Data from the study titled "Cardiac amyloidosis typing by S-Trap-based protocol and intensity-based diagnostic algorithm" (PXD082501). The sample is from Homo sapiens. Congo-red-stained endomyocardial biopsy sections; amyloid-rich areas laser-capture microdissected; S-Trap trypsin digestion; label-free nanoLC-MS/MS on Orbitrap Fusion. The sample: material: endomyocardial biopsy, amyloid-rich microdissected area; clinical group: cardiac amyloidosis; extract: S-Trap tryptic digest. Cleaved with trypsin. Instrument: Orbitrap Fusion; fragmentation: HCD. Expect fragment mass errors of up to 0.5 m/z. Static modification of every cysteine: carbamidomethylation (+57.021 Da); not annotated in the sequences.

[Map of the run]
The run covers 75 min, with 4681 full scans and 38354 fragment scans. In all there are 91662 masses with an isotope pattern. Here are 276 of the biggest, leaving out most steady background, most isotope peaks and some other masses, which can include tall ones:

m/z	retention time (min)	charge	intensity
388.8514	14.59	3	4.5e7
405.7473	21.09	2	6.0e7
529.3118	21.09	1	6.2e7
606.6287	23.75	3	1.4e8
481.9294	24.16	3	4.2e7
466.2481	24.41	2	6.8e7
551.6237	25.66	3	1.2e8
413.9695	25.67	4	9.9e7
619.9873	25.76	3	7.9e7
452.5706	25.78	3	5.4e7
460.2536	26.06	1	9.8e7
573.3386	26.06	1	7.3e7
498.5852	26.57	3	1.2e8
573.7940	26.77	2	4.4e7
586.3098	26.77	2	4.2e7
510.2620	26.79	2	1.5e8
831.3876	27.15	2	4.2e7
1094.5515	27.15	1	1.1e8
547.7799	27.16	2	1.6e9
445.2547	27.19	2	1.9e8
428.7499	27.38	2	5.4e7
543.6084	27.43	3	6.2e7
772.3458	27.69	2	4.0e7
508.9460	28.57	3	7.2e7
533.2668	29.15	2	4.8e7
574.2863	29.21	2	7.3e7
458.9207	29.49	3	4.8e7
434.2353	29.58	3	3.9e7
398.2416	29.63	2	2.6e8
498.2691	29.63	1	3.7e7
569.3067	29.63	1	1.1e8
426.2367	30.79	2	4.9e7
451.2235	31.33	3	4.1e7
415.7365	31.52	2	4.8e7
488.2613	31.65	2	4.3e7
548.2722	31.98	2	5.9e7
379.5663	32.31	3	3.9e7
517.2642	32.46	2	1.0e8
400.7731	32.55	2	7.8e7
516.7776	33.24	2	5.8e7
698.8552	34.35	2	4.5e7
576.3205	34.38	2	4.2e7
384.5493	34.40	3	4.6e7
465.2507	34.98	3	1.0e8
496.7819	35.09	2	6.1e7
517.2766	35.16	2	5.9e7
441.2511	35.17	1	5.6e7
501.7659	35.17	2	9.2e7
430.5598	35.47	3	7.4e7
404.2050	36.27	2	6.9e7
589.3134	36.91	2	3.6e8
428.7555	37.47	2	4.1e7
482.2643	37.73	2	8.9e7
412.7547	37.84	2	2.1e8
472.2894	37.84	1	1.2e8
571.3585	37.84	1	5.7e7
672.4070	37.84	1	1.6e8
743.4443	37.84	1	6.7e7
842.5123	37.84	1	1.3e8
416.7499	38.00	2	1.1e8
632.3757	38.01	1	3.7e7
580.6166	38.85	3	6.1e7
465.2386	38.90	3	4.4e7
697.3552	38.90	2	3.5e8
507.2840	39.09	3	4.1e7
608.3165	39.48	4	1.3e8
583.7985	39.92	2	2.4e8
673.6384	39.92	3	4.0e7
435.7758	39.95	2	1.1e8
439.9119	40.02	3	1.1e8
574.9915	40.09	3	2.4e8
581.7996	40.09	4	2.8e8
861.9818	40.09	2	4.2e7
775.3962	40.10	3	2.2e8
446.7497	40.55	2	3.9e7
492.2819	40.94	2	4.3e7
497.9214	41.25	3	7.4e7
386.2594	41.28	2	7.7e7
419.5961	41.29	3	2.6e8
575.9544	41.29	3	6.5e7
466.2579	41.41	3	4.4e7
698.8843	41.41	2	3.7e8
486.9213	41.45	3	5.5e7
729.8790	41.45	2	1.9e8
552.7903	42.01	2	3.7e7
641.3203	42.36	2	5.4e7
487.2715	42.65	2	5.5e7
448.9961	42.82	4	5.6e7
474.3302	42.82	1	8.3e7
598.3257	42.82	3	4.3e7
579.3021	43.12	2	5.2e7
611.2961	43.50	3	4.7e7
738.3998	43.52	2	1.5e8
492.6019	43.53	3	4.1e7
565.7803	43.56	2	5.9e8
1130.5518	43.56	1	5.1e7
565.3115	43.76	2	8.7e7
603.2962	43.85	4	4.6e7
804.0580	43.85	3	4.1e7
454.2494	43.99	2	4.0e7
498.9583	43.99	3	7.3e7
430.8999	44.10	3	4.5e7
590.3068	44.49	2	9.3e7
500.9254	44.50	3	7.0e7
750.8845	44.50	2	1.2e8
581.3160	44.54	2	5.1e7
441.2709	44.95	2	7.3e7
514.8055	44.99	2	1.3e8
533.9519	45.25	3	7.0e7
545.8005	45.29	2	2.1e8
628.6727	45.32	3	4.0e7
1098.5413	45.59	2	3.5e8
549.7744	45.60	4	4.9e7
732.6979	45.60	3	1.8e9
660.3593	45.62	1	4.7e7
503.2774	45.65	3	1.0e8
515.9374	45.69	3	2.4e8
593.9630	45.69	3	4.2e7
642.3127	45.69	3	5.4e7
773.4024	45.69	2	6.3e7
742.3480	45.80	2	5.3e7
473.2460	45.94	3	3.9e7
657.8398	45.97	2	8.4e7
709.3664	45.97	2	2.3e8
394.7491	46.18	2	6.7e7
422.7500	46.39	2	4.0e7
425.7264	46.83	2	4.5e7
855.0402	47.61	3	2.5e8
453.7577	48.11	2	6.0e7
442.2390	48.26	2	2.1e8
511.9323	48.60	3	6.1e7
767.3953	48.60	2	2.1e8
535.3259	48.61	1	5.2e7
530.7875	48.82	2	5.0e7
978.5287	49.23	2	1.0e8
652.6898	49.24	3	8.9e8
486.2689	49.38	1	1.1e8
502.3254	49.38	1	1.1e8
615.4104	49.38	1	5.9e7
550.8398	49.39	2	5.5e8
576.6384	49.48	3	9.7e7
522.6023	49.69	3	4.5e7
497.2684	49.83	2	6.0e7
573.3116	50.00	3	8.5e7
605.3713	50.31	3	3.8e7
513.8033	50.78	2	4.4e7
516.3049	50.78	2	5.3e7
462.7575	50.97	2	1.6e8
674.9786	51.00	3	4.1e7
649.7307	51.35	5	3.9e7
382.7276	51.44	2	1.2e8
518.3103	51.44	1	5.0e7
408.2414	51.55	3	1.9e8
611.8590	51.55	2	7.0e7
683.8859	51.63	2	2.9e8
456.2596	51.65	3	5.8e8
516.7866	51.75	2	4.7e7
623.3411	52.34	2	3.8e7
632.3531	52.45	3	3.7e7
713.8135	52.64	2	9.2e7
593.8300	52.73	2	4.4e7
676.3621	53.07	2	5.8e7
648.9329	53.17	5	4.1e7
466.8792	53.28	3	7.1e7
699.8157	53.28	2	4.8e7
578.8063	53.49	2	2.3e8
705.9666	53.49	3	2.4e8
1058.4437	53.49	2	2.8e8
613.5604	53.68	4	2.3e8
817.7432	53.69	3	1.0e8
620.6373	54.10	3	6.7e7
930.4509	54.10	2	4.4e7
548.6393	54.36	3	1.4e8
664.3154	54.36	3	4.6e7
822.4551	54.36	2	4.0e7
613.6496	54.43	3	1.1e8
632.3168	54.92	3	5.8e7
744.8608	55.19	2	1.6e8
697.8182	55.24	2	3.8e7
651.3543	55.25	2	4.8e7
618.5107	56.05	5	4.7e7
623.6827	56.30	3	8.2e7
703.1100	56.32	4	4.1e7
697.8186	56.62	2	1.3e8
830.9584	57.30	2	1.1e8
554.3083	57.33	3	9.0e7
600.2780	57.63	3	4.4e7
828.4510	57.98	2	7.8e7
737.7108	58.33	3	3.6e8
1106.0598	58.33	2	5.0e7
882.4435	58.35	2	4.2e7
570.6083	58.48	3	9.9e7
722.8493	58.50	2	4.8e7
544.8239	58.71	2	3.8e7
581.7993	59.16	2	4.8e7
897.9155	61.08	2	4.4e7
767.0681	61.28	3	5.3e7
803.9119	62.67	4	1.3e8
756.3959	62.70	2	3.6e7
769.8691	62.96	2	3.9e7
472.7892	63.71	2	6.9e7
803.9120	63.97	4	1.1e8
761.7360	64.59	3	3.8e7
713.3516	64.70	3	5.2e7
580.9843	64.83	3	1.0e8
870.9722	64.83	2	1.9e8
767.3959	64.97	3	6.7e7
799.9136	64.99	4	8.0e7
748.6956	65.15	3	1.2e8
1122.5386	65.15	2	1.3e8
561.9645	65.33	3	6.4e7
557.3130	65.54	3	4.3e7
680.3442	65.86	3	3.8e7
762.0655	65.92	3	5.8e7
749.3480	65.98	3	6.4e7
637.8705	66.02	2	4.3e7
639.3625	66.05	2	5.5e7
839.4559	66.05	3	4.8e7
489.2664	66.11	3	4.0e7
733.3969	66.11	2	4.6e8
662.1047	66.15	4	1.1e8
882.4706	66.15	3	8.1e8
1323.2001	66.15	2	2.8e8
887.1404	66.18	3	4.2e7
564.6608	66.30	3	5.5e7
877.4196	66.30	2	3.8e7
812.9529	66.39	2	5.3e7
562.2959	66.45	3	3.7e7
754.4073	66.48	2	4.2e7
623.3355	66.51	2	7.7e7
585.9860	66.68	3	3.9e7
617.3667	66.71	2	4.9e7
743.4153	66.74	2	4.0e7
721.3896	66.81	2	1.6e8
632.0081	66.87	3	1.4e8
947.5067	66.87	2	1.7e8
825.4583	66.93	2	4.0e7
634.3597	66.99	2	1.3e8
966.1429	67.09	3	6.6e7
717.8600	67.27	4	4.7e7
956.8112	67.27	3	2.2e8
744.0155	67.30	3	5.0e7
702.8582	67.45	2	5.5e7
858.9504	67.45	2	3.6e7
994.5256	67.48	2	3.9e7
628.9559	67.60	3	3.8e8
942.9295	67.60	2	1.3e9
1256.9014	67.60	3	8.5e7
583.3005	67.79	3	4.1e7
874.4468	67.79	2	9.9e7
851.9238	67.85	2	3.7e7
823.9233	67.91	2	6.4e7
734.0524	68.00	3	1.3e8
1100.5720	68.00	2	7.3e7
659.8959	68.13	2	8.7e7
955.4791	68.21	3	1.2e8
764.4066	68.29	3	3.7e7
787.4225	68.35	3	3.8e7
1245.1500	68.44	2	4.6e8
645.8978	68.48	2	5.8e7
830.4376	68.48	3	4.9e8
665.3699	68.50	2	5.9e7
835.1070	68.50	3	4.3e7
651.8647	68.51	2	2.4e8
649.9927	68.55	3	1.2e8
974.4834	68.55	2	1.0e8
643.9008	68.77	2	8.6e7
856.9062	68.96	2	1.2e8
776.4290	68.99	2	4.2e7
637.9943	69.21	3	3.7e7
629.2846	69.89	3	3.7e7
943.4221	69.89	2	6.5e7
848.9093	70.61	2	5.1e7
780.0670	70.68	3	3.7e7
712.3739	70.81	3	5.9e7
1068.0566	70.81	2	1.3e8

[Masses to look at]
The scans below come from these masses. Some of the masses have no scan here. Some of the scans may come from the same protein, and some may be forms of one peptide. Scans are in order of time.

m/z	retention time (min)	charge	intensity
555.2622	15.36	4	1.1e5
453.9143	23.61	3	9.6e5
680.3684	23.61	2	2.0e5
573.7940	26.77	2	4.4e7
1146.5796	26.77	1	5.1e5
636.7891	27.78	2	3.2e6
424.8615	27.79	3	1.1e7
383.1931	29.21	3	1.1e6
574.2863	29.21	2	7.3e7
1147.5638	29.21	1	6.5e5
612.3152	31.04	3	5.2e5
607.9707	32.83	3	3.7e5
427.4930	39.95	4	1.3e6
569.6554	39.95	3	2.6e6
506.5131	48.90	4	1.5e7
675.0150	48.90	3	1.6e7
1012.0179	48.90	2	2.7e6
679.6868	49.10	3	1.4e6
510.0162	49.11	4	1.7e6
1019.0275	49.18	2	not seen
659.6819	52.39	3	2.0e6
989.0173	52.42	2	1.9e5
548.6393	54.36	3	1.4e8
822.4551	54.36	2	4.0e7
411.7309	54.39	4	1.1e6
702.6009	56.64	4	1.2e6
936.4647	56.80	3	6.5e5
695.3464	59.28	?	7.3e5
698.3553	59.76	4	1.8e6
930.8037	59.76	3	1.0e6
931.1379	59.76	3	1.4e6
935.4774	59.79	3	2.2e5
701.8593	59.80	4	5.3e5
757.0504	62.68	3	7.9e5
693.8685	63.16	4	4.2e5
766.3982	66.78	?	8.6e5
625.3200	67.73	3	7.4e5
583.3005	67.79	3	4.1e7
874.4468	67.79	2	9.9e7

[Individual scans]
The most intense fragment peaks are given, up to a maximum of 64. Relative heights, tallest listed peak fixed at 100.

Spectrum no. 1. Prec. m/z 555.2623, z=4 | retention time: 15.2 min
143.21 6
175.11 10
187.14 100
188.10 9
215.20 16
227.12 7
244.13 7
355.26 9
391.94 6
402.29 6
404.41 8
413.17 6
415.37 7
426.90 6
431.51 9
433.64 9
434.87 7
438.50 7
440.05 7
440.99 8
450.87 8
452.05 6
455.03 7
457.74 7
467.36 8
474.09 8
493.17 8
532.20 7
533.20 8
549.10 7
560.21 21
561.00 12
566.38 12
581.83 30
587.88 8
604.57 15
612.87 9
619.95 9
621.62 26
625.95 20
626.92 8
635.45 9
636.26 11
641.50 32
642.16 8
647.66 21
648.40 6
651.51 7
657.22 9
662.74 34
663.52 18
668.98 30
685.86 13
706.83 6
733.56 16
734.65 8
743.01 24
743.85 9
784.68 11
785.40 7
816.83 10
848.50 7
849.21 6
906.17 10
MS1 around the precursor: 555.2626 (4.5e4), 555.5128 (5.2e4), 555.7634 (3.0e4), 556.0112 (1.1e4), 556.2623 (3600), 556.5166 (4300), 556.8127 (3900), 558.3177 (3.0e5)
Rank 1: TLEDQM[Oxidation]NEHRSKAEETQR
How sure: 0.99
From: Myosin-7 (MYH7, P12883)
Labelled peaks:
y1 +R: 175.11
y3 +TQ: 404.41
y4 +E: 533.20
y6 +AE: 733.56
y10^2: 621.62
y11^2 +E: 685.86
y12^2 +N: 743.01
y13^2 +M[Oxidation]: 816.83
y15^3 +DQ: 625.95
y16^3 +E: 668.98
b2 +TL: 215.20
b7: 848.50
b10^2 +EHR: 636.26
a2: 187.14
y5 or y16-H2O^3: 662.74
y6 isotope: 734.65

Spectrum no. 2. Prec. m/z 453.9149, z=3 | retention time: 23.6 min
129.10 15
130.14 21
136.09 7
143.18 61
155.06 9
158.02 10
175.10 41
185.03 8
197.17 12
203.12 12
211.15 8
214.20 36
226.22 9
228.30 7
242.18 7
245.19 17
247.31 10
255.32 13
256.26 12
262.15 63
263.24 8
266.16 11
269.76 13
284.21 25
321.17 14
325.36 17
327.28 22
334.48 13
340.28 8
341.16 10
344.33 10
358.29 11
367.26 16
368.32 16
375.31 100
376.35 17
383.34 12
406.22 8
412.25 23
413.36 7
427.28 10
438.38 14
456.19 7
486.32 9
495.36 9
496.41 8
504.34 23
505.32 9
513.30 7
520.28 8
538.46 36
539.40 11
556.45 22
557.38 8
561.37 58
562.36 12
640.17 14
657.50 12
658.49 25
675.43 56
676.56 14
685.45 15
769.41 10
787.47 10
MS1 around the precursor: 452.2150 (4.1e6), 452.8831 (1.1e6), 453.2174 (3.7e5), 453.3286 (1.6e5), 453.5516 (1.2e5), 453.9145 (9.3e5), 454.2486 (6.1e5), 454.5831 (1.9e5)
Rank 1: AK[Methyl]LQTENGELSR
How sure: 0.85
Not ruled out: another sequence or form 0.15
From: Myosin-7 (MYH7, P12883)
Labelled peaks:
y1 +R: 175.10
y2 +S: 262.15
y3 +L: 375.31
y4 +E: 504.34
y5 +G: 561.37
y6 +N: 675.43
b2 +AK[Methyl]: 214.20
b3 +L: 327.28
b4^2 +Q: 228.30
b5 +T: 556.45
b6 +E: 685.45
y2-NH3: 245.19
y3-NH3: 358.29
y4-H2O: 486.32
b2-NH3: 197.17
b5-H2O: 538.46
y3 isotope: 376.35
y4 isotope: 505.32
b5 isotope: 557.38
y5 isotope: 562.36
y6 isotope: 676.56

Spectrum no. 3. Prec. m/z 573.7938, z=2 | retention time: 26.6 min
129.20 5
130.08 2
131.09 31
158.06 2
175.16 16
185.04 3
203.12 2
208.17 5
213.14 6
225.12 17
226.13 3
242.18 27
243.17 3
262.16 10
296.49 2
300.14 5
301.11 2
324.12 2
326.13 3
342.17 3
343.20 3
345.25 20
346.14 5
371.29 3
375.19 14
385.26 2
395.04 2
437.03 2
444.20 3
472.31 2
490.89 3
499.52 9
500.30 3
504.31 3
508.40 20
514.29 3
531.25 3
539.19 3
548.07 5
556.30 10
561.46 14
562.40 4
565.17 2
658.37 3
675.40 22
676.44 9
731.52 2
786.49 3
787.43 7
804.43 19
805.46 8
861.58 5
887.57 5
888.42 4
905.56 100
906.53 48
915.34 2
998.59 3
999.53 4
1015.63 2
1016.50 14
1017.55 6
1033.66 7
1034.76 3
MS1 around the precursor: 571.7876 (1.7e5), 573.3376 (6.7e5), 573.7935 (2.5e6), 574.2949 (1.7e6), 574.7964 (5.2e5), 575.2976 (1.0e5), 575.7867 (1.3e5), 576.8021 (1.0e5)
Compared with scan 2, this peptide measures about 213.15 Da lighter. Recurring here: that scan's y1, y2, y3, y4, y5 and y6. Moved by the same mass: scan 2's b5 to 343.20 (b3 here), b6 to 472.31 (b4 here).
Rank 1: LQTENGELSR
How sure: 0.99
From: Myosin-7 (MYH7, P12883)
Labelled peaks:
y1 +R: 175.16
y2 +S: 262.16
y3 +L: 375.19
y4 +E: 504.31
y5 +G: 561.46
y6 +N: 675.40
y7 +E: 804.43
y8 +T: 905.56
y9 +Q: 1033.66
b2 +LQ: 242.18
b3 +T: 343.20
b4 +E: 472.31
y1-NH3: 158.06
y6-NH3: 658.37
y7-H2O: 786.49
y7-NH3: 787.43
y9-NH3: 1016.50
y9-H2O^2: 508.40
b2-NH3: 225.12
b3-NH3: 326.13
y5 isotope: 562.40
y6 isotope: 676.44
y7 isotope: 805.46
y8 isotope: 906.53
y9-NH3 isotope: 1017.55
y9 isotope: 1034.76

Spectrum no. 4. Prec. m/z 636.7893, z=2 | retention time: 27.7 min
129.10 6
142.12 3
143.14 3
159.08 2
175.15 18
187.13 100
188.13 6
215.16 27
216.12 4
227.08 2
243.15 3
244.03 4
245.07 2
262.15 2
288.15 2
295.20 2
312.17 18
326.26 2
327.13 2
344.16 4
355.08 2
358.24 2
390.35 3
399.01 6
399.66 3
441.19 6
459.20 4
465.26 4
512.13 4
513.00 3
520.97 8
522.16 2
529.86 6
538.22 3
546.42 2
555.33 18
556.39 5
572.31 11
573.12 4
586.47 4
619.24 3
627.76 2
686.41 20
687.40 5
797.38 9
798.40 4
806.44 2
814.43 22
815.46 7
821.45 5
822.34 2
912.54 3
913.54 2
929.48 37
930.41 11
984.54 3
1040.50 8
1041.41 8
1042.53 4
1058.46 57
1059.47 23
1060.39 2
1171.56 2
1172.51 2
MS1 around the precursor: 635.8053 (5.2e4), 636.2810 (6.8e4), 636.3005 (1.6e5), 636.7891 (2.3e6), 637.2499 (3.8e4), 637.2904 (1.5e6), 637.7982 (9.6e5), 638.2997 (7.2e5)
Rank 1: TLEDQMNEHR
How sure: 0.99
From: Myosin-7 (MYH7, P12883)
Labelled peaks:
y1 +R: 175.15
y2 +H: 312.17
y4 +NE: 555.33
y5 +M: 686.41
y6 +Q: 814.43
y7 +D: 929.48
y7^2: 465.26
y8 +E: 1058.46
y8^2: 529.86
y9 +L: 1171.56
y9^2: 586.47
b2 +TL: 215.16
b3 +E: 344.16
b4 +D: 459.20
y2-NH3: 295.20
y4-NH3: 538.22
y6-NH3: 797.38
y8-H2O: 1040.50
b3-H2O: 326.26
a2: 187.13
y4 isotope: 556.39
y5 isotope: 687.40
y6-NH3 isotope: 798.40
y7 isotope: 930.41
y8 isotope: 1059.47
y9 isotope: 1172.51

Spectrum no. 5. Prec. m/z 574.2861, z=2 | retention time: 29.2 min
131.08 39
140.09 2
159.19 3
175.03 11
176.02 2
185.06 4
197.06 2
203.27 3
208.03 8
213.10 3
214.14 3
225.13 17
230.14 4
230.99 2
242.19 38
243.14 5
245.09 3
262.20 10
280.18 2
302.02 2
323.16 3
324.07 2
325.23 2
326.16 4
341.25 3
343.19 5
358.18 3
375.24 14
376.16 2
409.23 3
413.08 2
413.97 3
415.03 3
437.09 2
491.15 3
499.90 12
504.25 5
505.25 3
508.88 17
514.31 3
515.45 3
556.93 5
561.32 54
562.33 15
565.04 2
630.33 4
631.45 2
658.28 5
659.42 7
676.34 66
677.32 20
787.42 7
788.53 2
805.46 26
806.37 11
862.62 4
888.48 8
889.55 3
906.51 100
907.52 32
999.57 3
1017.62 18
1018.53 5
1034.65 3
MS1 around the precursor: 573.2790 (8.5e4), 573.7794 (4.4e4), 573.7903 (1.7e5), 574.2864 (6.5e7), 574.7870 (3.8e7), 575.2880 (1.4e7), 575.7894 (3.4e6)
Against scan 3, this peptide measures about 0.98 Da heavier. Recurring here: that scan's b2, b3, y1, y2, y3, y4 and y5.
Rank 1: LQTEN[Deamidated]GELSR
How sure: 0.90
From: Myosin-7 (MYH7, P12883)
Labelled peaks:
y1 +R: 175.03
y2 +S: 262.20
y3 +L: 375.24
y4 +E: 504.25
y5 +G: 561.32
y6 +N[Deamidated]: 676.34
y7 +E: 805.46
y8 +T: 906.51
b2 +LQ: 242.19
b3 +T: 343.19
y2-NH3: 245.09
y3-NH3: 358.18
y6-H2O: 658.28
y7-H2O: 787.42
y8-H2O: 888.48
y9-H2O^2: 508.88
b2-NH3: 225.13
b3-H2O: 325.23
b3-NH3: 326.16
y3 isotope: 376.16
y5 isotope: 562.33
y6 isotope: 677.32
y7-H2O isotope: 788.53
y7 isotope: 806.37
y8-H2O isotope: 889.55
y8 isotope: 907.52

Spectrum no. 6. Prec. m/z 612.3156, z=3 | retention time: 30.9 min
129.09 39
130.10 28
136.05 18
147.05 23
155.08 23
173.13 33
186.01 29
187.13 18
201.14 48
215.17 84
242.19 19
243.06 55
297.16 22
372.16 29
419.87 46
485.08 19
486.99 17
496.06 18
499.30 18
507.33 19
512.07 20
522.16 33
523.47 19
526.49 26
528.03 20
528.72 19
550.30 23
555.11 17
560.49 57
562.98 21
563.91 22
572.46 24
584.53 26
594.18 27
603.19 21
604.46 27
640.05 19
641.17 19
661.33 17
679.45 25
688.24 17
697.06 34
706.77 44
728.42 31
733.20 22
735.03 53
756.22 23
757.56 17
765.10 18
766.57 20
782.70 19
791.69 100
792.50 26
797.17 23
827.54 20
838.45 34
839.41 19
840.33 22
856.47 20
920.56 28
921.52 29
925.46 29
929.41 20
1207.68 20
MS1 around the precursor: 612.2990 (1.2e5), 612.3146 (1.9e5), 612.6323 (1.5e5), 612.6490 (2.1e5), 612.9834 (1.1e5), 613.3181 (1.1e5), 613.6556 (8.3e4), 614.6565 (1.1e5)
Rank 1: LEEAGGATSVQIEM[Oxidation]NK[Methyl]K
How sure: 0.85
Not ruled out: another sequence or form 0.15
From: Myosin-7 (MYH7, P12883) (or a close relative)
Labelled peaks:
y1 +K: 147.05
y4 +M[Oxidation]NK[Methyl]: 550.30
y5 +E: 679.45
y7 +QI: 920.56
y10 +TSV: 1207.68
y10^2: 604.46
y11^2 +A: 640.05
y13^2 +GG: 697.06
y15^2 +EA: 797.17
b2 +LE: 243.06
b3 +E: 372.16
b11^2: 522.16
y1-H2O: 129.09
y5-H2O: 661.33
b15-H2O^2: 765.10
a2: 215.17

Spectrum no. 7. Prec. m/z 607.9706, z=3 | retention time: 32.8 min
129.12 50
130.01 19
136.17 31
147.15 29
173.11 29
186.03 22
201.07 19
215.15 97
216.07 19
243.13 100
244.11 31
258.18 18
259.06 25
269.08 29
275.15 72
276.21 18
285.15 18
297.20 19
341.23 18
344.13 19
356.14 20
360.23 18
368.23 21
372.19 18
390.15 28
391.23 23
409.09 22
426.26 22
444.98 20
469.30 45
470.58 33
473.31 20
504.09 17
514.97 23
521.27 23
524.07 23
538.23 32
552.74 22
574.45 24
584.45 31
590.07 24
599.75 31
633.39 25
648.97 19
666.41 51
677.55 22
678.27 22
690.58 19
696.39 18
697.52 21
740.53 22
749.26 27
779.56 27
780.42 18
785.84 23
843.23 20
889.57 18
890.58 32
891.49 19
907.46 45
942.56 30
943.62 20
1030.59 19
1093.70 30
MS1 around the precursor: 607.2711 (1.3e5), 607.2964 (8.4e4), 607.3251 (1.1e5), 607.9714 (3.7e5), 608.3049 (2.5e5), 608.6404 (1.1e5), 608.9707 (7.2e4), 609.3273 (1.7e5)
Relative to scan 6, this peptide measures about 13.04 Da lighter. Shared peaks include scan 6's b2, b3 and y1. Shifted by that mass, divided by the ion's charge: that scan's y5 to 666.41, y7 to 907.46, y11^2 to 633.39, y13^2 to 690.58.
Rank 1: LEEAGGATSVQIEM[Oxidation]N[Deamidated]KK
How sure: 0.90
From: Myosin-7 (MYH7, P12883) (or a close relative)
Labelled peaks:
y1 +K: 147.15
y2 +K: 275.15
y3 +N[Deamidated]: 390.15
y5 +EM[Oxidation]: 666.41
y6 +I: 779.56
y7 +Q: 907.46
y8^2 +V: 504.09
y9 +S: 1093.70
y11^2 +AT: 633.39
y13^2 +GG: 690.58
b2 +LE: 243.13
b3 +E: 372.19
b9^2: 409.09
y1-H2O: 129.12
y2-NH3: 258.18
a2: 215.15
a3: 344.13

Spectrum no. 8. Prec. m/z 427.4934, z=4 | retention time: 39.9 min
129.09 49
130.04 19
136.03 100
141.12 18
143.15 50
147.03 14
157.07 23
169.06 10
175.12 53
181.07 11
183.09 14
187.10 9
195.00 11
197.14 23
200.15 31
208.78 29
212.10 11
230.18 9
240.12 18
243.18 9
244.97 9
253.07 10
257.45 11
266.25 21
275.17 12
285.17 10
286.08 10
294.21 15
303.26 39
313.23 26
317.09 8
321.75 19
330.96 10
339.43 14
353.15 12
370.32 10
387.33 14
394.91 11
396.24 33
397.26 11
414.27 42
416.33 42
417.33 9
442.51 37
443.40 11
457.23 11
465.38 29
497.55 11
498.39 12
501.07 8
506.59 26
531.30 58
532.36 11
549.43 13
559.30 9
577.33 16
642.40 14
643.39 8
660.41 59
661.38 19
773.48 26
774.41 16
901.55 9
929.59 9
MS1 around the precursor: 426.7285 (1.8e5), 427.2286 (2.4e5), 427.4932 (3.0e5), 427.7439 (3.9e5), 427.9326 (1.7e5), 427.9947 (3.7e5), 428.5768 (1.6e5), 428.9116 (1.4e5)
Rank 1: GK[Methyl]LTYTQQLEDLKR
How sure: 0.85
Not ruled out: another sequence or form 0.15
From: Myosin-7 (MYH7, P12883)
Labelled peaks:
y1 +R: 175.12
y2 +K: 303.26
y3 +L: 416.33
y3^2: 208.78
y4 +D: 531.30
y4^2: 266.25
y5 +E: 660.41
y6 +L: 773.48
y6^2: 387.33
y7 +Q: 901.55
b2 +GK[Methyl]: 200.15
b3 +L: 313.23
b4 +T: 414.27
b5 +Y: 577.33
y5-H2O: 642.40
b2-NH3: 183.09
b4-H2O: 396.24
b5-H2O: 559.30
b7-H2O^2: 394.91
y1-H2O or b3^2: 157.07
y2-H2O or a3: 285.17
imm(Y): 136.03
y3 isotope: 417.33
y4 isotope: 532.36
y6 isotope: 774.41

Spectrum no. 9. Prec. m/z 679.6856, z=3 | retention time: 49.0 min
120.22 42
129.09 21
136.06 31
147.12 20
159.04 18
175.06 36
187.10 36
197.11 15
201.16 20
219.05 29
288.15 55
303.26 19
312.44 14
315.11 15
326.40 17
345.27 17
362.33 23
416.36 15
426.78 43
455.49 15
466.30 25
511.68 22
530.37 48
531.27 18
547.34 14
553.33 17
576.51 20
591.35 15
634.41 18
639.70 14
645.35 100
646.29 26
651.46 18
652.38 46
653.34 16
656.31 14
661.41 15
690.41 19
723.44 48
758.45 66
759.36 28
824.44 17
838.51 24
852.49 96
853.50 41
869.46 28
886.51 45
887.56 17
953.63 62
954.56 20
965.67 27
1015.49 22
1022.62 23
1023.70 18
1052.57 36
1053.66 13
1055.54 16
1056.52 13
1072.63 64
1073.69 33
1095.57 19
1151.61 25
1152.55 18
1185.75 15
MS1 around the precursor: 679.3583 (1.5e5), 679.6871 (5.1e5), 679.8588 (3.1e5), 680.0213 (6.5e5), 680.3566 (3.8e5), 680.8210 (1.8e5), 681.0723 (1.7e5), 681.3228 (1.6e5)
Rank 1: no confident match

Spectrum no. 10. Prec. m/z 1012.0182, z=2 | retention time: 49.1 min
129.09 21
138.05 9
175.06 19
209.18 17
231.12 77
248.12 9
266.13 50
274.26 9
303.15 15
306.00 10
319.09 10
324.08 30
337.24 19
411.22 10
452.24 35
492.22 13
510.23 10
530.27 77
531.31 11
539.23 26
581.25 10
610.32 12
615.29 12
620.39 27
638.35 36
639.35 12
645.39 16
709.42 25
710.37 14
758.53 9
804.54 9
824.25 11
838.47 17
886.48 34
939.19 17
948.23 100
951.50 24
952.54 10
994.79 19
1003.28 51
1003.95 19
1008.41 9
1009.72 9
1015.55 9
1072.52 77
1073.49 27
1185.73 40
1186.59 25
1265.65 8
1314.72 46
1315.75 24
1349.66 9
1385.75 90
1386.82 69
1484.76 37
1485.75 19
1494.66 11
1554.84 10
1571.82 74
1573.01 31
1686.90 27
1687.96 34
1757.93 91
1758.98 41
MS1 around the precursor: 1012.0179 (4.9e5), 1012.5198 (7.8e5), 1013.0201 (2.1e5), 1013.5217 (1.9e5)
Rank 1: KHADSVAELGEQIDNLQR
How sure: 0.99
From: Myosin-7 (MYH7, P12883) (or a close relative)
Labelled peaks:
y1 +R: 175.06
y2 +Q: 303.15
y4 +NL: 530.27
y5 +D: 645.39
y6 +I: 758.53
y7 +Q: 886.48
y8 +E: 1015.55
y9 +G: 1072.52
y10 +L: 1185.73
y11 +E: 1314.72
y12 +A: 1385.75
y13 +V: 1484.76
y14 +S: 1571.82
y15 +D: 1686.90
y16 +A: 1757.93
y17^2 +H: 948.23
b2 +KH: 266.13
b3 +A: 337.24
b4 +D: 452.24
b5 +S: 539.23
b6 +V: 638.35
b7 +A: 709.42
b8 +E: 838.47
b9 +L: 951.50
b10 +G: 1008.41
b12 +EQ: 1265.65
b15^2 +IDN: 804.54
y14-NH3: 1554.84
y17-H2O^2: 939.19
b2-H2O: 248.12
b3-H2O: 319.09
b6-H2O: 620.39
a6: 610.32
prec-H2O^2: 1003.28
y4 isotope: 531.31
b6 isotope: 639.35
b7 isotope: 710.37
b9 isotope: 952.54
y9 isotope: 1073.49
y10 isotope: 1186.59
y11 isotope: 1315.75
y12 isotope: 1386.82
y13 isotope: 1485.75
y14 isotope: 1573.01
y15 isotope: 1687.96
y16 isotope: 1758.98

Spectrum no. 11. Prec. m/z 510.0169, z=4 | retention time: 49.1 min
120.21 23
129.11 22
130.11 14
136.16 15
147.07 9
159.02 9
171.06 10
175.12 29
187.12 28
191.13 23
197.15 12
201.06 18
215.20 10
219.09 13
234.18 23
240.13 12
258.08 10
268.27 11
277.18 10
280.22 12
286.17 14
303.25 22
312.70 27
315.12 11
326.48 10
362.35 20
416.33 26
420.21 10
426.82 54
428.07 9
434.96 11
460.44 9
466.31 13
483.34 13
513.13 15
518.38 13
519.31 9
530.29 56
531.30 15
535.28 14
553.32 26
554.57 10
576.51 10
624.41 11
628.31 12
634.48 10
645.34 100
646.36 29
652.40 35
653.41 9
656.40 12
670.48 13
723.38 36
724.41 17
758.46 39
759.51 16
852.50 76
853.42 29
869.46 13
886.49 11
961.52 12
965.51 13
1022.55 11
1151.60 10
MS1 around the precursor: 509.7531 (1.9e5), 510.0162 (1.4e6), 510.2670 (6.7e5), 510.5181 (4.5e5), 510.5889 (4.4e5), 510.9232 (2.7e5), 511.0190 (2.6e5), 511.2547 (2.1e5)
Rank 1: none found

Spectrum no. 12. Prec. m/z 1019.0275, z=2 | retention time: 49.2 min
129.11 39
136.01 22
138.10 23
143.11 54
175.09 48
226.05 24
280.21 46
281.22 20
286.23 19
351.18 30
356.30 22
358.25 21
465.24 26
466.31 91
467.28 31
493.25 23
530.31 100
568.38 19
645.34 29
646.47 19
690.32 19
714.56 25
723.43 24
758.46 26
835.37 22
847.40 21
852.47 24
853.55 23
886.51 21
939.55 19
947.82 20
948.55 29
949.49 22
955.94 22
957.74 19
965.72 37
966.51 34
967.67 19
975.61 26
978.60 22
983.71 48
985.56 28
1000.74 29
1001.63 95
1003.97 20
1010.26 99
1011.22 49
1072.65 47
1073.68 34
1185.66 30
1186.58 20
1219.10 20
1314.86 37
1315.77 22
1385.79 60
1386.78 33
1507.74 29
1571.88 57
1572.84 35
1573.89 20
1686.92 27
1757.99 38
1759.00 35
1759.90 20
Compared with scan 10, the neutral mass is about 14.02 Da heavier. Recurring here: that scan's y7, y9, y10, y11, y12, y14, y15 and y16. Shifted by that mass: that scan's b2 to 280.21, b3 to 351.18, b4 to 466.31, b7 to 723.43, b8 to 852.47.
Rank 1: K[Methyl]HADSVAELGEQIDNLQR
How sure: 0.90
From: Myosin-7 (MYH7, P12883) (or a close relative)
Labelled peaks:
y1 +R: 175.09
y4 +NLQ: 530.31
y5 +D: 645.34
y6 +I: 758.46
y7 +Q: 886.51
y9 +GE: 1072.65
y10 +L: 1185.66
y11 +E: 1314.86
y12 +A: 1385.79
y14 +SV: 1571.88
y15 +D: 1686.92
y16 +A: 1757.99
b2 +K[Methyl]H: 280.21
b3 +A: 351.18
b4 +D: 466.31
b7 +SVA: 723.43
b8 +E: 852.47
b9 +L: 965.72
b14: 1507.74
y2-NH3: 286.23
b8-NH3: 835.37
prec-H2O^2: 1010.26
b4 isotope: 467.28
y9 isotope: 1073.68
y10 isotope: 1186.58
y11 isotope: 1315.77
y12 isotope: 1386.78
y14 isotope: 1572.84
y16 isotope: 1759.00

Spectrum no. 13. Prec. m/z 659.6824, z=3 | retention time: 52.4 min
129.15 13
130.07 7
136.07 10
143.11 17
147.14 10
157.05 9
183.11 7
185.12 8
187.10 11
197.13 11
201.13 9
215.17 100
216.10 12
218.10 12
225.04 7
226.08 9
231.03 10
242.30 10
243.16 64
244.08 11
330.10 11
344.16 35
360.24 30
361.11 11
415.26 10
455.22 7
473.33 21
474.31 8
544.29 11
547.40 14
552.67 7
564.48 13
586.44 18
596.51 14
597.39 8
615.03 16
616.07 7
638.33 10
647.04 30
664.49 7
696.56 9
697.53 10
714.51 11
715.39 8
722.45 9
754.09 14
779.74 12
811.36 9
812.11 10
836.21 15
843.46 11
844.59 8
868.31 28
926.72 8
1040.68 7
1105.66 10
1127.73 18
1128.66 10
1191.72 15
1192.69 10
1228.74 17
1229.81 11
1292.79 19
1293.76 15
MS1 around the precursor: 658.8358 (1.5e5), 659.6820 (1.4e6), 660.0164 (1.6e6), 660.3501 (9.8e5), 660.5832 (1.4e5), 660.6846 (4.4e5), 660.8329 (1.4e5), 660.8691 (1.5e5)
Rank 1: LELDDVTSNM[Oxidation]EQIIK[Methyl]AK
How sure: 0.90
From: Myosin-7 (MYH7, P12883) (or a close relative)
Labelled peaks:
y1 +K: 147.14
y2 +A: 218.10
y3 +K[Methyl]: 360.24
y4 +I: 473.33
y6 +QI: 714.51
y7 +E: 843.46
y9^2 +NM[Oxidation]: 552.67
y10 +S: 1191.72
y10^2: 596.51
y11 +T: 1292.79
y11^2: 647.04
y13^2 +DV: 754.09
y14^2 +D: 811.36
y15^2 +L: 868.31
b2 +LE: 243.16
y1-H2O: 129.15
y2-NH3: 201.13
y4-H2O: 455.22
y6-NH3: 697.53
b2-H2O: 225.04
a2: 215.17
y5 or b5: 586.44
y4 isotope: 474.31
y10 isotope: 1192.69
y11 isotope: 1293.76

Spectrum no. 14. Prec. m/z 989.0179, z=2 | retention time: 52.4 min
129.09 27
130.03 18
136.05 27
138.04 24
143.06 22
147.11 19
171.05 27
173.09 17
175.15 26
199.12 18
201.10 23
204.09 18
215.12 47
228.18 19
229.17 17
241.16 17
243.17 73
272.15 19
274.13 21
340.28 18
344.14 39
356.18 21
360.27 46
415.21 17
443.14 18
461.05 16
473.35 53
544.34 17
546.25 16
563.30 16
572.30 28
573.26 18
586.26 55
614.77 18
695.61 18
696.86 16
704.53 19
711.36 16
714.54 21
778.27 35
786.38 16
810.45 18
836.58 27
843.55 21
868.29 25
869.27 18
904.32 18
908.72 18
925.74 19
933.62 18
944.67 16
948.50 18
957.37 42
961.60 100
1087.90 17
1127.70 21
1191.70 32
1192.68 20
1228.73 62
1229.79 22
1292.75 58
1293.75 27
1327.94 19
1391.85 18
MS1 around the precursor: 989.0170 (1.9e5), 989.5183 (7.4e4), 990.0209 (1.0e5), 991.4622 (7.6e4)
The same neutral mass as scan 13, in a different charge state and at about the same time. The peaks in common include that scan's b2, y1, y3, y4, y6, y7, y10 and y11.
Rank 1: LELDDVTSNM[Oxidation]EQIIK[Methyl]AK
How sure: 0.85
Not ruled out: another sequence or form 0.15
From: Myosin-7 (MYH7, P12883) (or a close relative)
Labelled peaks:
y1 +K: 147.11
y3 +K[Methyl]A: 360.27
y4 +I: 473.35
y6 +QI: 714.54
y7 +E: 843.55
y10 +SNM[Oxidation]: 1191.70
y11 +T: 1292.75
y12 +V: 1391.85
b2 +LE: 243.17
b3 +L: 356.18
b5 +DD: 586.26
b7 +VT: 786.38
y1-H2O: 129.09
y2-NH3: 201.10
a2: 215.12
y10 isotope: 1192.68
y11 isotope: 1293.75

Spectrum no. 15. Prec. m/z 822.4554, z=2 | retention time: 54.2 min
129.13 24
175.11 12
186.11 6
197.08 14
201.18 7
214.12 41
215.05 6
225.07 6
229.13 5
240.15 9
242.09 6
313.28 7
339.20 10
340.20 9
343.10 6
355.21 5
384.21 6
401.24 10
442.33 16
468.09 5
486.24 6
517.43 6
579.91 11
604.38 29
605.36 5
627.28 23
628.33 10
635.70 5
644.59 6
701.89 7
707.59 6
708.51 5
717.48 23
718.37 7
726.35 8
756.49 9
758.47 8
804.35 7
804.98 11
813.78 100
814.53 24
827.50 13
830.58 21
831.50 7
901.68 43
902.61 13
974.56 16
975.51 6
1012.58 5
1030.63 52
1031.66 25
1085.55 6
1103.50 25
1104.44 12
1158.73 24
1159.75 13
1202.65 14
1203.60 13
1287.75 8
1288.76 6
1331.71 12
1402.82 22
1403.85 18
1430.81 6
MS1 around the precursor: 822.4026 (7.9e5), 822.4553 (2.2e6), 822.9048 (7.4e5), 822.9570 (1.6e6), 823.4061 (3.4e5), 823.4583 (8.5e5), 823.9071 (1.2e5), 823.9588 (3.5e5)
Rank 1: QLDEKEALISQLTR
How sure: 0.99
From: Myosin-7 (MYH7, P12883)
Labelled peaks:
y1 +R: 175.11
y4 +QLT: 517.43
y5 +S: 604.38
y6 +I: 717.48
y7 +L: 830.58
y8 +A: 901.68
y9 +E: 1030.63
y10 +K: 1158.73
y10^2: 579.91
y11 +E: 1287.75
y11^2: 644.59
y12 +D: 1402.82
y12^2: 701.89
y13^2 +L: 758.47
b2 +QL: 242.09
b4 +DE: 486.24
y8-H2O^2: 442.33
b2-NH3: 225.07
b3-H2O: 339.20
b6-NH3: 726.35
a2: 214.12
prec-H2O^2: 813.78
y5 isotope: 605.36
y6 isotope: 718.37
y7 isotope: 831.50
y8 isotope: 902.61
y9 isotope: 1031.66
y10 isotope: 1159.75
y11 isotope: 1288.76
y12 isotope: 1403.85

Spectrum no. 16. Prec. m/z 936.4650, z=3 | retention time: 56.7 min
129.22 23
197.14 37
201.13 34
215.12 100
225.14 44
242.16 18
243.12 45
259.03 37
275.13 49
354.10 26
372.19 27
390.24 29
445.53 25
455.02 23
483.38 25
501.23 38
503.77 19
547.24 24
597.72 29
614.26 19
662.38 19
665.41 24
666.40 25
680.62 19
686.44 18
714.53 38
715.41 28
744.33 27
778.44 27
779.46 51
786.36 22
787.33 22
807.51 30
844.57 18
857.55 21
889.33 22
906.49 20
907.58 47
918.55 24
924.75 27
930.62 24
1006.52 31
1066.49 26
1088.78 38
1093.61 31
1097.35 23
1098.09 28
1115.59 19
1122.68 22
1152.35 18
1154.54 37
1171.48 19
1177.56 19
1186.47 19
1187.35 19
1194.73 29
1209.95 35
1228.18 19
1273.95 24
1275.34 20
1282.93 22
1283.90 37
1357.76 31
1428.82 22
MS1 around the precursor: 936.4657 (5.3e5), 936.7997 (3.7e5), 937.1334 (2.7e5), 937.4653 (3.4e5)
Against scan 7, the neutral mass is about 985.48 Da heavier. Shared peaks include that scan's y2, y3, y5, y6, y7, y8^2 and y9. Moved by the same mass: scan 7's b3 to 1357.76 (b11 here).
Rank 1: ELEEISERLEEAGGATSVQIEM[Oxidation]N[Deamidated]KK
How sure: 0.95
From: Myosin-7 (MYH7, P12883) (or a close relative)
Labelled peaks:
y2 +KK: 275.13
y3 +N[Deamidated]: 390.24
y5 +EM[Oxidation]: 666.40
y6 +I: 779.46
y7 +Q: 907.58
y8 +V: 1006.52
y8^2: 503.77
y9 +S: 1093.61
y9^2: 547.24
y10 +T: 1194.73
y21^2: 1154.54
b2 +EL: 243.12
b3 +E: 372.19
b4 +E: 501.23
b5 +I: 614.26
b11: 1357.76
b12 +A: 1428.82
b15^2 +GGA: 807.51
b22^2: 1209.95
y10-NH3: 1177.56
b2-H2O: 225.14
b3-H2O: 354.10
a2: 215.12
prec-H2O^3: 930.62

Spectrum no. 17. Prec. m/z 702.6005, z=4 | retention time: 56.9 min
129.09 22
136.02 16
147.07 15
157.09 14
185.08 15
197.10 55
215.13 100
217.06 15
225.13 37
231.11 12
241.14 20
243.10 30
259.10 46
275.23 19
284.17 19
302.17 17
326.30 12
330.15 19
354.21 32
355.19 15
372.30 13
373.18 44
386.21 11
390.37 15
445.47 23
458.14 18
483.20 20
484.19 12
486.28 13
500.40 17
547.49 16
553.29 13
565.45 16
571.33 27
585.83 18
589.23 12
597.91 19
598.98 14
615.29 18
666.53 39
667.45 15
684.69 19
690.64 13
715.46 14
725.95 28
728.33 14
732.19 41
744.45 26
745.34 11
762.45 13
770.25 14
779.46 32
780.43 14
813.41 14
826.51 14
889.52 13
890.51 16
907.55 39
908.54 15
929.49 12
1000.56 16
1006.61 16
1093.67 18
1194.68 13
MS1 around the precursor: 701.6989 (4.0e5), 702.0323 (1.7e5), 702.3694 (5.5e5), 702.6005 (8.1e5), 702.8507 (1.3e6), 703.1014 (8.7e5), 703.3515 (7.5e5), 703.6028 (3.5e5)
The same neutral mass as scan 16, in a different charge state and at about the same time. Recurring here: that scan's y2, y5, y6, y7, y8, y9, y9^2 and y10.
Rank 1: ELEEISERLEEAGGATSVQIEM[Oxidation]N[Deamidated]KK
How sure: 0.95
From: Myosin-7 (MYH7, P12883) (or a close relative)
Labelled peaks:
y1 +K: 147.07
y2 +K: 275.23
y5 +EM[Oxidation]N[Deamidated]: 666.53
y6 +I: 779.46
y7 +Q: 907.55
y8 +V: 1006.61
y9 +S: 1093.67
y9^2: 547.49
y10 +T: 1194.68
y10^2: 597.91
y13^2 +GGA: 690.64
y14^2 +A: 725.95
y20^3: 732.19
b2 +EL: 243.10
y6-NH3: 762.45
y7-H2O: 889.52
y7-NH3: 890.51
b2-H2O: 225.13
b3-H2O: 354.21
a2: 215.13
b3 or y3-H2O: 372.30
y3 or y6^2: 390.37
y5 isotope: 667.45
y6 isotope: 780.43
y7 isotope: 908.54

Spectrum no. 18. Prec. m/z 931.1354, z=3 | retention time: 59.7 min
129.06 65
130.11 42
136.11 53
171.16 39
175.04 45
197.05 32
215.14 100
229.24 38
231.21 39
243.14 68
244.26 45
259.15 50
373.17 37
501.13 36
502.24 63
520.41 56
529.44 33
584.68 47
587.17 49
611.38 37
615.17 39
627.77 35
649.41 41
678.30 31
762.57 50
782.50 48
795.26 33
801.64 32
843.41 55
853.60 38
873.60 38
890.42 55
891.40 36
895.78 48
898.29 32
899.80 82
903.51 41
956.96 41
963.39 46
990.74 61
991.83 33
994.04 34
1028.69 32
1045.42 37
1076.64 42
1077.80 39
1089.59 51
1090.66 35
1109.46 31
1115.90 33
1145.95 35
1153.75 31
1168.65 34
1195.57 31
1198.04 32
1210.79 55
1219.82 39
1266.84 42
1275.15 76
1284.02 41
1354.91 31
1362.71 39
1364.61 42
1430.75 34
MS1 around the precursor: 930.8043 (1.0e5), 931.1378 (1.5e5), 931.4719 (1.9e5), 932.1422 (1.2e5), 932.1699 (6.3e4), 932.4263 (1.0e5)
Rank 1: ELEEISERLEEAGGATSVQ[Deamidated]IEMNKK
How sure: 0.35
Not ruled out: ELEEISERLEEAGGATSVQIEMNKK isolated at M+1 0.30; ELEEISER[Deamidated]LEEAGGATSVQIEMNKK 0.05; another sequence or form 0.30
From: Myosin-7 (MYH7, P12883) (or a close relative), if the peptide is right
Labelled peaks, taking the likeliest candidate:
y4: 520.41
y5 +E: 649.41
y6 +I: 762.57
y8 +VQ[Deamidated]: 990.74
y15^2: 782.50
y17^2 +LE: 903.51
y20^2 +SER: 1089.59
y22^2 +EI: 1210.79
y23^2 +E: 1275.15
b2 +EL: 243.14
b10^2: 615.17
a2: 215.14
y8 isotope: 991.83

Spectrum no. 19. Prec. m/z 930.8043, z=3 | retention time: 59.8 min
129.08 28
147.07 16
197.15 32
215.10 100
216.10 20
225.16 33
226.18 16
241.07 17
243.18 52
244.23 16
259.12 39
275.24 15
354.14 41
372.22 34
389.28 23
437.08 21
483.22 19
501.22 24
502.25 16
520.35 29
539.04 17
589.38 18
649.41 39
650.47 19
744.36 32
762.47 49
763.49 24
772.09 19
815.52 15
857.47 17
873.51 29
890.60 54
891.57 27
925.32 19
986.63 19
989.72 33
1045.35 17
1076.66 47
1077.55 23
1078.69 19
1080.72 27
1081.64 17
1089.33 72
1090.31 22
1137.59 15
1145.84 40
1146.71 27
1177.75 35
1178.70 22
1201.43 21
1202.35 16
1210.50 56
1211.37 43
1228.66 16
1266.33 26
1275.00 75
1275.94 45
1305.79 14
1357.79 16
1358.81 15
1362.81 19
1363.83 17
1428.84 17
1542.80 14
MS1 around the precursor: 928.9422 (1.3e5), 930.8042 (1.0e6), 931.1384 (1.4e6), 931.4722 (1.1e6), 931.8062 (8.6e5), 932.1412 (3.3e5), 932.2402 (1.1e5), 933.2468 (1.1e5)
Against scan 17, the neutral mass is about 16.98 Da lighter. Shared peaks include scan 17's b2, y1 and y2. Moved by the same mass: scan 17's y5 to 649.41, y6 to 762.47, y7 to 890.60, y8 to 989.72, y9 to 1076.66.
Rank 1: ELEEISERLEEAGGATSVQIEMNKK
How sure: 0.99
From: Myosin-7 (MYH7, P12883) (or a close relative)
Labelled peaks:
y1 +K: 147.07
y2 +K: 275.24
y3 +N: 389.28
y4 +M: 520.35
y5 +E: 649.41
y6 +I: 762.47
y7 +Q: 890.60
y8 +V: 989.72
y9 +S: 1076.66
y9^2: 539.04
y10 +T: 1177.75
y10^2: 589.38
y12 +GA: 1305.79
y13 +G: 1362.81
y20^2: 1089.33
y21^2 +I: 1145.84
y22^2 +E: 1210.50
y23^2 +E: 1275.00
b2 +EL: 243.18
b3 +E: 372.22
b4 +E: 501.22
b8: 986.63
b10 +LE: 1228.66
b11 +E: 1357.79
b12 +A: 1428.84
b14 +GG: 1542.80
b14^2: 772.09
y7-NH3: 873.51
b2-H2O: 225.16
b3-H2O: 354.14
b4-H2O: 483.22
a2: 215.10
y5 isotope: 650.47
y6 isotope: 763.49
y7 isotope: 891.57
y9 isotope: 1077.55
y10 isotope: 1178.70
b11 isotope: 1358.81
y13 isotope: 1363.83

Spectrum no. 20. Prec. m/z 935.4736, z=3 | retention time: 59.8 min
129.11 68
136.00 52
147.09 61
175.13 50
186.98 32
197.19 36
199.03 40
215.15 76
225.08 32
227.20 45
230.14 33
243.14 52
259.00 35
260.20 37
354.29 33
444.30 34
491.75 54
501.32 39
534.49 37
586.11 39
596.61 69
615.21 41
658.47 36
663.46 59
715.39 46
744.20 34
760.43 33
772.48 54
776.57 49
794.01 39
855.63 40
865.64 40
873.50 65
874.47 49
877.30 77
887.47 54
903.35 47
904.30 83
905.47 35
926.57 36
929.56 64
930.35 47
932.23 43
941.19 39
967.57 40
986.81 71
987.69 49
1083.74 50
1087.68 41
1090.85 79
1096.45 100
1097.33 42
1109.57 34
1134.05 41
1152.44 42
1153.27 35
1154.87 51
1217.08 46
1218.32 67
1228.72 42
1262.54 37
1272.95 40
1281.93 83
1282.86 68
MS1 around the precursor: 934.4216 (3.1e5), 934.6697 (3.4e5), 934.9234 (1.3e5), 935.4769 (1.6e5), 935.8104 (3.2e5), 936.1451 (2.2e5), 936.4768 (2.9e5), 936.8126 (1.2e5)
Relative to scan 19, the neutral mass is about 14.01 Da heavier. Shared peaks include scan 19's b2, b4, b10 and y1. Moved by the same mass, divided by the ion's charge: scan 19's y4 to 534.49, y5 to 663.46, y6 to 776.57, y9 to 1090.85, y20^2 to 1096.45.
Rank 1: ELEEISERLEEAGGATSVQIEMNK[Methyl]K
How sure: 0.85
Not ruled out: another sequence or form 0.15
From: Myosin-7 (MYH7, P12883) (or a close relative)
Labelled peaks:
y1 +K: 147.09
y4 +MNK[Methyl]: 534.49
y5 +E: 663.46
y6 +I: 776.57
y9 +SVQ: 1090.85
y11 +AT: 1262.54
y20^2: 1096.45
y22^2 +EI: 1217.08
y23^2 +E: 1281.93
b2 +EL: 243.14
b4 +EE: 501.32
b10: 1228.72
a2: 215.15

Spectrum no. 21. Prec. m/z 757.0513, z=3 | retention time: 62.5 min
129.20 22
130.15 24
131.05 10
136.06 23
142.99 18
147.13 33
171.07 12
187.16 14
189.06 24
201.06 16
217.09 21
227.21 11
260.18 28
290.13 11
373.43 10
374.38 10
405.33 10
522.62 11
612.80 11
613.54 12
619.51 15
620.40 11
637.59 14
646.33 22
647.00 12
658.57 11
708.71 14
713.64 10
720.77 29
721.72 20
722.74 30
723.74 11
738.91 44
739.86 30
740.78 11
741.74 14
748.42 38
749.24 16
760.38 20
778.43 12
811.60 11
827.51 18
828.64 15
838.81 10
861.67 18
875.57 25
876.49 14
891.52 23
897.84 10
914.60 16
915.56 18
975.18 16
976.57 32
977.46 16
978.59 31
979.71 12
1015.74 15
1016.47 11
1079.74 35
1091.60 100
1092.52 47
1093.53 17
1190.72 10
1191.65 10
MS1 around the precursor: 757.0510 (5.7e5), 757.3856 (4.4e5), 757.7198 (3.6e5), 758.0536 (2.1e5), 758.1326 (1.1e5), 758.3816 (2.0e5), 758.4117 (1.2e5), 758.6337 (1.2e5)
Rank 1: SEFK[Methyl]LELDDVTSNM[Oxidation]EQIIK
How sure: 0.80
Not ruled out: another sequence or form 0.20
From: Myosin-7 (MYH7, P12883) (or a close relative), if the peptide is right
Labelled peaks:
y1 +K: 147.13
y2 +I: 260.18
y3 +I: 373.43
y3^2: 187.16
y7: 891.52
y8 +S: 978.59
y9 +T: 1079.74
b2 +SE: 217.09
b5 +FK[Methyl]L: 619.51
b6 +E: 748.42
b7 +L: 861.67
b8 +D: 976.57
b10 +DV: 1190.72
b11^2 +T: 646.33
y1-H2O: 129.20
y1-NH3: 130.15
b14-H2O^2: 811.60
a2: 189.06
b9 or y18^2: 1091.60
b6 isotope: 749.24
b8 isotope: 977.46
y8 isotope: 979.71

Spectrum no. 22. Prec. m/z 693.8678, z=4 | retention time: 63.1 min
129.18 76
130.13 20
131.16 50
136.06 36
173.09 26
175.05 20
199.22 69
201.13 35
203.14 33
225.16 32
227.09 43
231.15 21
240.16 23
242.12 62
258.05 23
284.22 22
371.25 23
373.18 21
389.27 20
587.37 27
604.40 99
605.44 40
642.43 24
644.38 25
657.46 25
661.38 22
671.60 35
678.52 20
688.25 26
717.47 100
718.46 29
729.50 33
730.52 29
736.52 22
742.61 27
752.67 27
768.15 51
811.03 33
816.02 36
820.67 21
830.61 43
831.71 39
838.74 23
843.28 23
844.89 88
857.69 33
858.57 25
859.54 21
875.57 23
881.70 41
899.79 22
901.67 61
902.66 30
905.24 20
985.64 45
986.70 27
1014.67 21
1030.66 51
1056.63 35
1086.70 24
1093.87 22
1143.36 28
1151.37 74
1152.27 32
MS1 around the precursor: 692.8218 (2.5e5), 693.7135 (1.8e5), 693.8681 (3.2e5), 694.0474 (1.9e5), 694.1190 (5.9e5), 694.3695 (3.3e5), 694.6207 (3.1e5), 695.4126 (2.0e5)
Against scan 15, the neutral mass is about 1128.55 Da heavier. Recurring here: that scan's y1, y5, y6, y7, y8 and y9.
Rank 1: LQTEN[Deamidated]GELSRQLDEKEALISQLTR
How sure: 0.50
Not ruled out: LQTENGELSRQ[Deamidated]LDEKEALISQLTR 0.10; another sequence or form 0.40
The doubt is over which residue is modified.
From: Myosin-7 (MYH7, P12883), if the peptide is right
Labelled peaks, taking the likeliest candidate:
y1 +R: 175.05
y3 +LT: 389.27
y5 +SQ: 604.40
y6 +I: 717.47
y7 +L: 830.61
y8 +A: 901.67
y9 +E: 1030.66
y19^2: 1093.87
y19^3: 729.50
y20^2 +N[Deamidated]: 1151.37
y20^3: 768.15
y21^3 +E: 811.03
y22^3 +T: 844.89
b2 +LQ: 242.12
b5 +TEN[Deamidated]: 587.37
b6 +G: 644.38
y3-H2O: 371.25
b2-NH3: 225.16
y5 isotope: 605.44
y6 isotope: 718.46
y8 isotope: 902.66

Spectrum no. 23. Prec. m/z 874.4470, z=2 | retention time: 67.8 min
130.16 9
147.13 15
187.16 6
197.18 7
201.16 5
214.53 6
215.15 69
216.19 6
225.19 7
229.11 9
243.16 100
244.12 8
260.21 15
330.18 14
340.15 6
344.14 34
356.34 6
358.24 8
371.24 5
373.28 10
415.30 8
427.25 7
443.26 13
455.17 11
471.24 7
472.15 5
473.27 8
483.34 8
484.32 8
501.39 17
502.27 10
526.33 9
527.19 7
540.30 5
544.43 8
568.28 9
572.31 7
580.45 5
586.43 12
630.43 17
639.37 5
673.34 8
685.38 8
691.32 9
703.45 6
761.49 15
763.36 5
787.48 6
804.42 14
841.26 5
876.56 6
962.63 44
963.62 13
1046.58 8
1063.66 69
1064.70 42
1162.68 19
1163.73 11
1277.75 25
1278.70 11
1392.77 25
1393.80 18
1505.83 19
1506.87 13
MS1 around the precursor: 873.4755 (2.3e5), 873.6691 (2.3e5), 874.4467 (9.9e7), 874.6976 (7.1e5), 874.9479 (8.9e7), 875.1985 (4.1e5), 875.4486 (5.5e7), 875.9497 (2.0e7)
Compared with scan 14, the neutral mass is about 229.14 Da lighter. Shared peaks include scan 14's b2, b5 and y1. Moved by the same mass: that scan's y10 to 962.63 (y8 here), y11 to 1063.66 (y9 here), y12 to 1162.68 (y10 here).
Rank 1: LELDDVTSNMEQIIK
How sure: 0.99
From: Myosin-7 (MYH7, P12883) (or a close relative)
Labelled peaks:
y1 +K: 147.13
y2 +I: 260.21
y3 +I: 373.28
y4 +Q: 501.39
y5 +E: 630.43
y6 +M: 761.49
y8 +SN: 962.63
y9 +T: 1063.66
y10 +V: 1162.68
y11 +D: 1277.75
y11^2: 639.37
y12 +D: 1392.77
y13 +L: 1505.83
b2 +LE: 243.16
b4 +LD: 471.24
b5 +D: 586.43
b6 +V: 685.38
y1-NH3: 130.16
y4-H2O: 483.34
y4-NH3: 484.32
y9-NH3: 1046.58
b2-H2O: 225.19
b5-H2O: 568.28
a2: 215.15
a4: 443.26
y8 isotope: 963.62
y9 isotope: 1064.70
y10 isotope: 1163.73
y11 isotope: 1278.70
y12 isotope: 1393.80
y13 isotope: 1506.87

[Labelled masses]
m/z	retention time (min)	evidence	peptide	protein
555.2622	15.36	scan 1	TLEDQM[Oxidation]NEHRSKAEETQR	MYH7
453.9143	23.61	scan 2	AK[Methyl]LQTENGELSR	MYH7
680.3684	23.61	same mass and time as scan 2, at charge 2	AK[Methyl]LQTENGELSR	MYH7
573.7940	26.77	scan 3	LQTENGELSR	MYH7
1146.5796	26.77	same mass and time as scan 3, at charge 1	LQTENGELSR	MYH7
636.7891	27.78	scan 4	TLEDQMNEHR	MYH7
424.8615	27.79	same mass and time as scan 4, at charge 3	TLEDQMNEHR	MYH7
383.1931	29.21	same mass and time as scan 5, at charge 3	LQTEN[Deamidated]GELSR	MYH7
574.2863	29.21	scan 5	LQTEN[Deamidated]GELSR	MYH7
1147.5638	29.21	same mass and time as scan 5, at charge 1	LQTEN[Deamidated]GELSR	MYH7
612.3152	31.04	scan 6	LEEAGGATSVQIEM[Oxidation]NK[Methyl]K	MYH7 (or a close relative)
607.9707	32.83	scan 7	LEEAGGATSVQIEM[Oxidation]N[Deamidated]KK	MYH7 (or a close relative)
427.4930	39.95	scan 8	GK[Methyl]LTYTQQLEDLKR	MYH7
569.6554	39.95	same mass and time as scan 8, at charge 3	GK[Methyl]LTYTQQLEDLKR	MYH7
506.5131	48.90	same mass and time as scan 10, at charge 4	KHADSVAELGEQIDNLQR	MYH7 (or a close relative)
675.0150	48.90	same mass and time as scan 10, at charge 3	KHADSVAELGEQIDNLQR	MYH7 (or a close relative)
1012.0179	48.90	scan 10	KHADSVAELGEQIDNLQR	MYH7 (or a close relative)
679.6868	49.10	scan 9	unassigned	-
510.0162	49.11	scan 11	unassigned	-
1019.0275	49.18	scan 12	K[Methyl]HADSVAELGEQIDNLQR	MYH7 (or a close relative)
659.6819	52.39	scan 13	LELDDVTSNM[Oxidation]EQIIK[Methyl]AK	MYH7 (or a close relative)
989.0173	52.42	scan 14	LELDDVTSNM[Oxidation]EQIIK[Methyl]AK	MYH7 (or a close relative)
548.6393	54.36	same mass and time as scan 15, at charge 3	QLDEKEALISQLTR	MYH7
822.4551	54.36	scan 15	QLDEKEALISQLTR	MYH7
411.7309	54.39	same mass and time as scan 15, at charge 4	QLDEKEALISQLTR	MYH7
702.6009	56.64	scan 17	ELEEISERLEEAGGATSVQIEM[Oxidation]N[Deamidated]KK	MYH7 (or a close relative)
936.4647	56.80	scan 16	ELEEISERLEEAGGATSVQIEM[Oxidation]N[Deamidated]KK	MYH7 (or a close relative)
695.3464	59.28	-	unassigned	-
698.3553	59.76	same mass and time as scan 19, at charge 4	ELEEISERLEEAGGATSVQIEMNKK	MYH7 (or a close relative)
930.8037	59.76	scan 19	ELEEISERLEEAGGATSVQIEMNKK	MYH7 (or a close relative)
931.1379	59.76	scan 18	ELEEISERLEEAGGATSVQ[Deamidated]IEMNKK (only a guess)	MYH7 (or a close relative), if the peptide is right
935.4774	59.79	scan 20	ELEEISERLEEAGGATSVQIEMNK[Methyl]K	MYH7 (or a close relative)
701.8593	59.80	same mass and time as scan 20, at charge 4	ELEEISERLEEAGGATSVQIEMNK[Methyl]K	MYH7 (or a close relative)
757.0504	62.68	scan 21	SEFK[Methyl]LELDDVTSNM[Oxidation]EQIIK (uncertain)	MYH7 (or a close relative), if the peptide is right
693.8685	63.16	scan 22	LQTEN[Deamidated]GELSRQLDEKEALISQLTR (uncertain)	MYH7, if the peptide is right
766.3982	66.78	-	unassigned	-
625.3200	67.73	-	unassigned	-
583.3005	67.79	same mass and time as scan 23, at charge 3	LELDDVTSNMEQIIK	MYH7 (or a close relative)
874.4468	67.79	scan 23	LELDDVTSNMEQIIK	MYH7 (or a close relative)

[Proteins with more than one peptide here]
- Scans 1, 2, 3, 4, 5, 6, 7, 8, 10, 12, 13, 14, 15, 16, 17, 19, 20 and 23: 11 peptides of Myosin-7 (MYH7, P12883). These scans cover residues 1142-1166, 1195-1212, 1226-1242, 1251-1268 and 1278-1317 of its 1935 residues. 5 of the peptides could also come from a close relative. Scans 18, 21 and 22 may belong here too.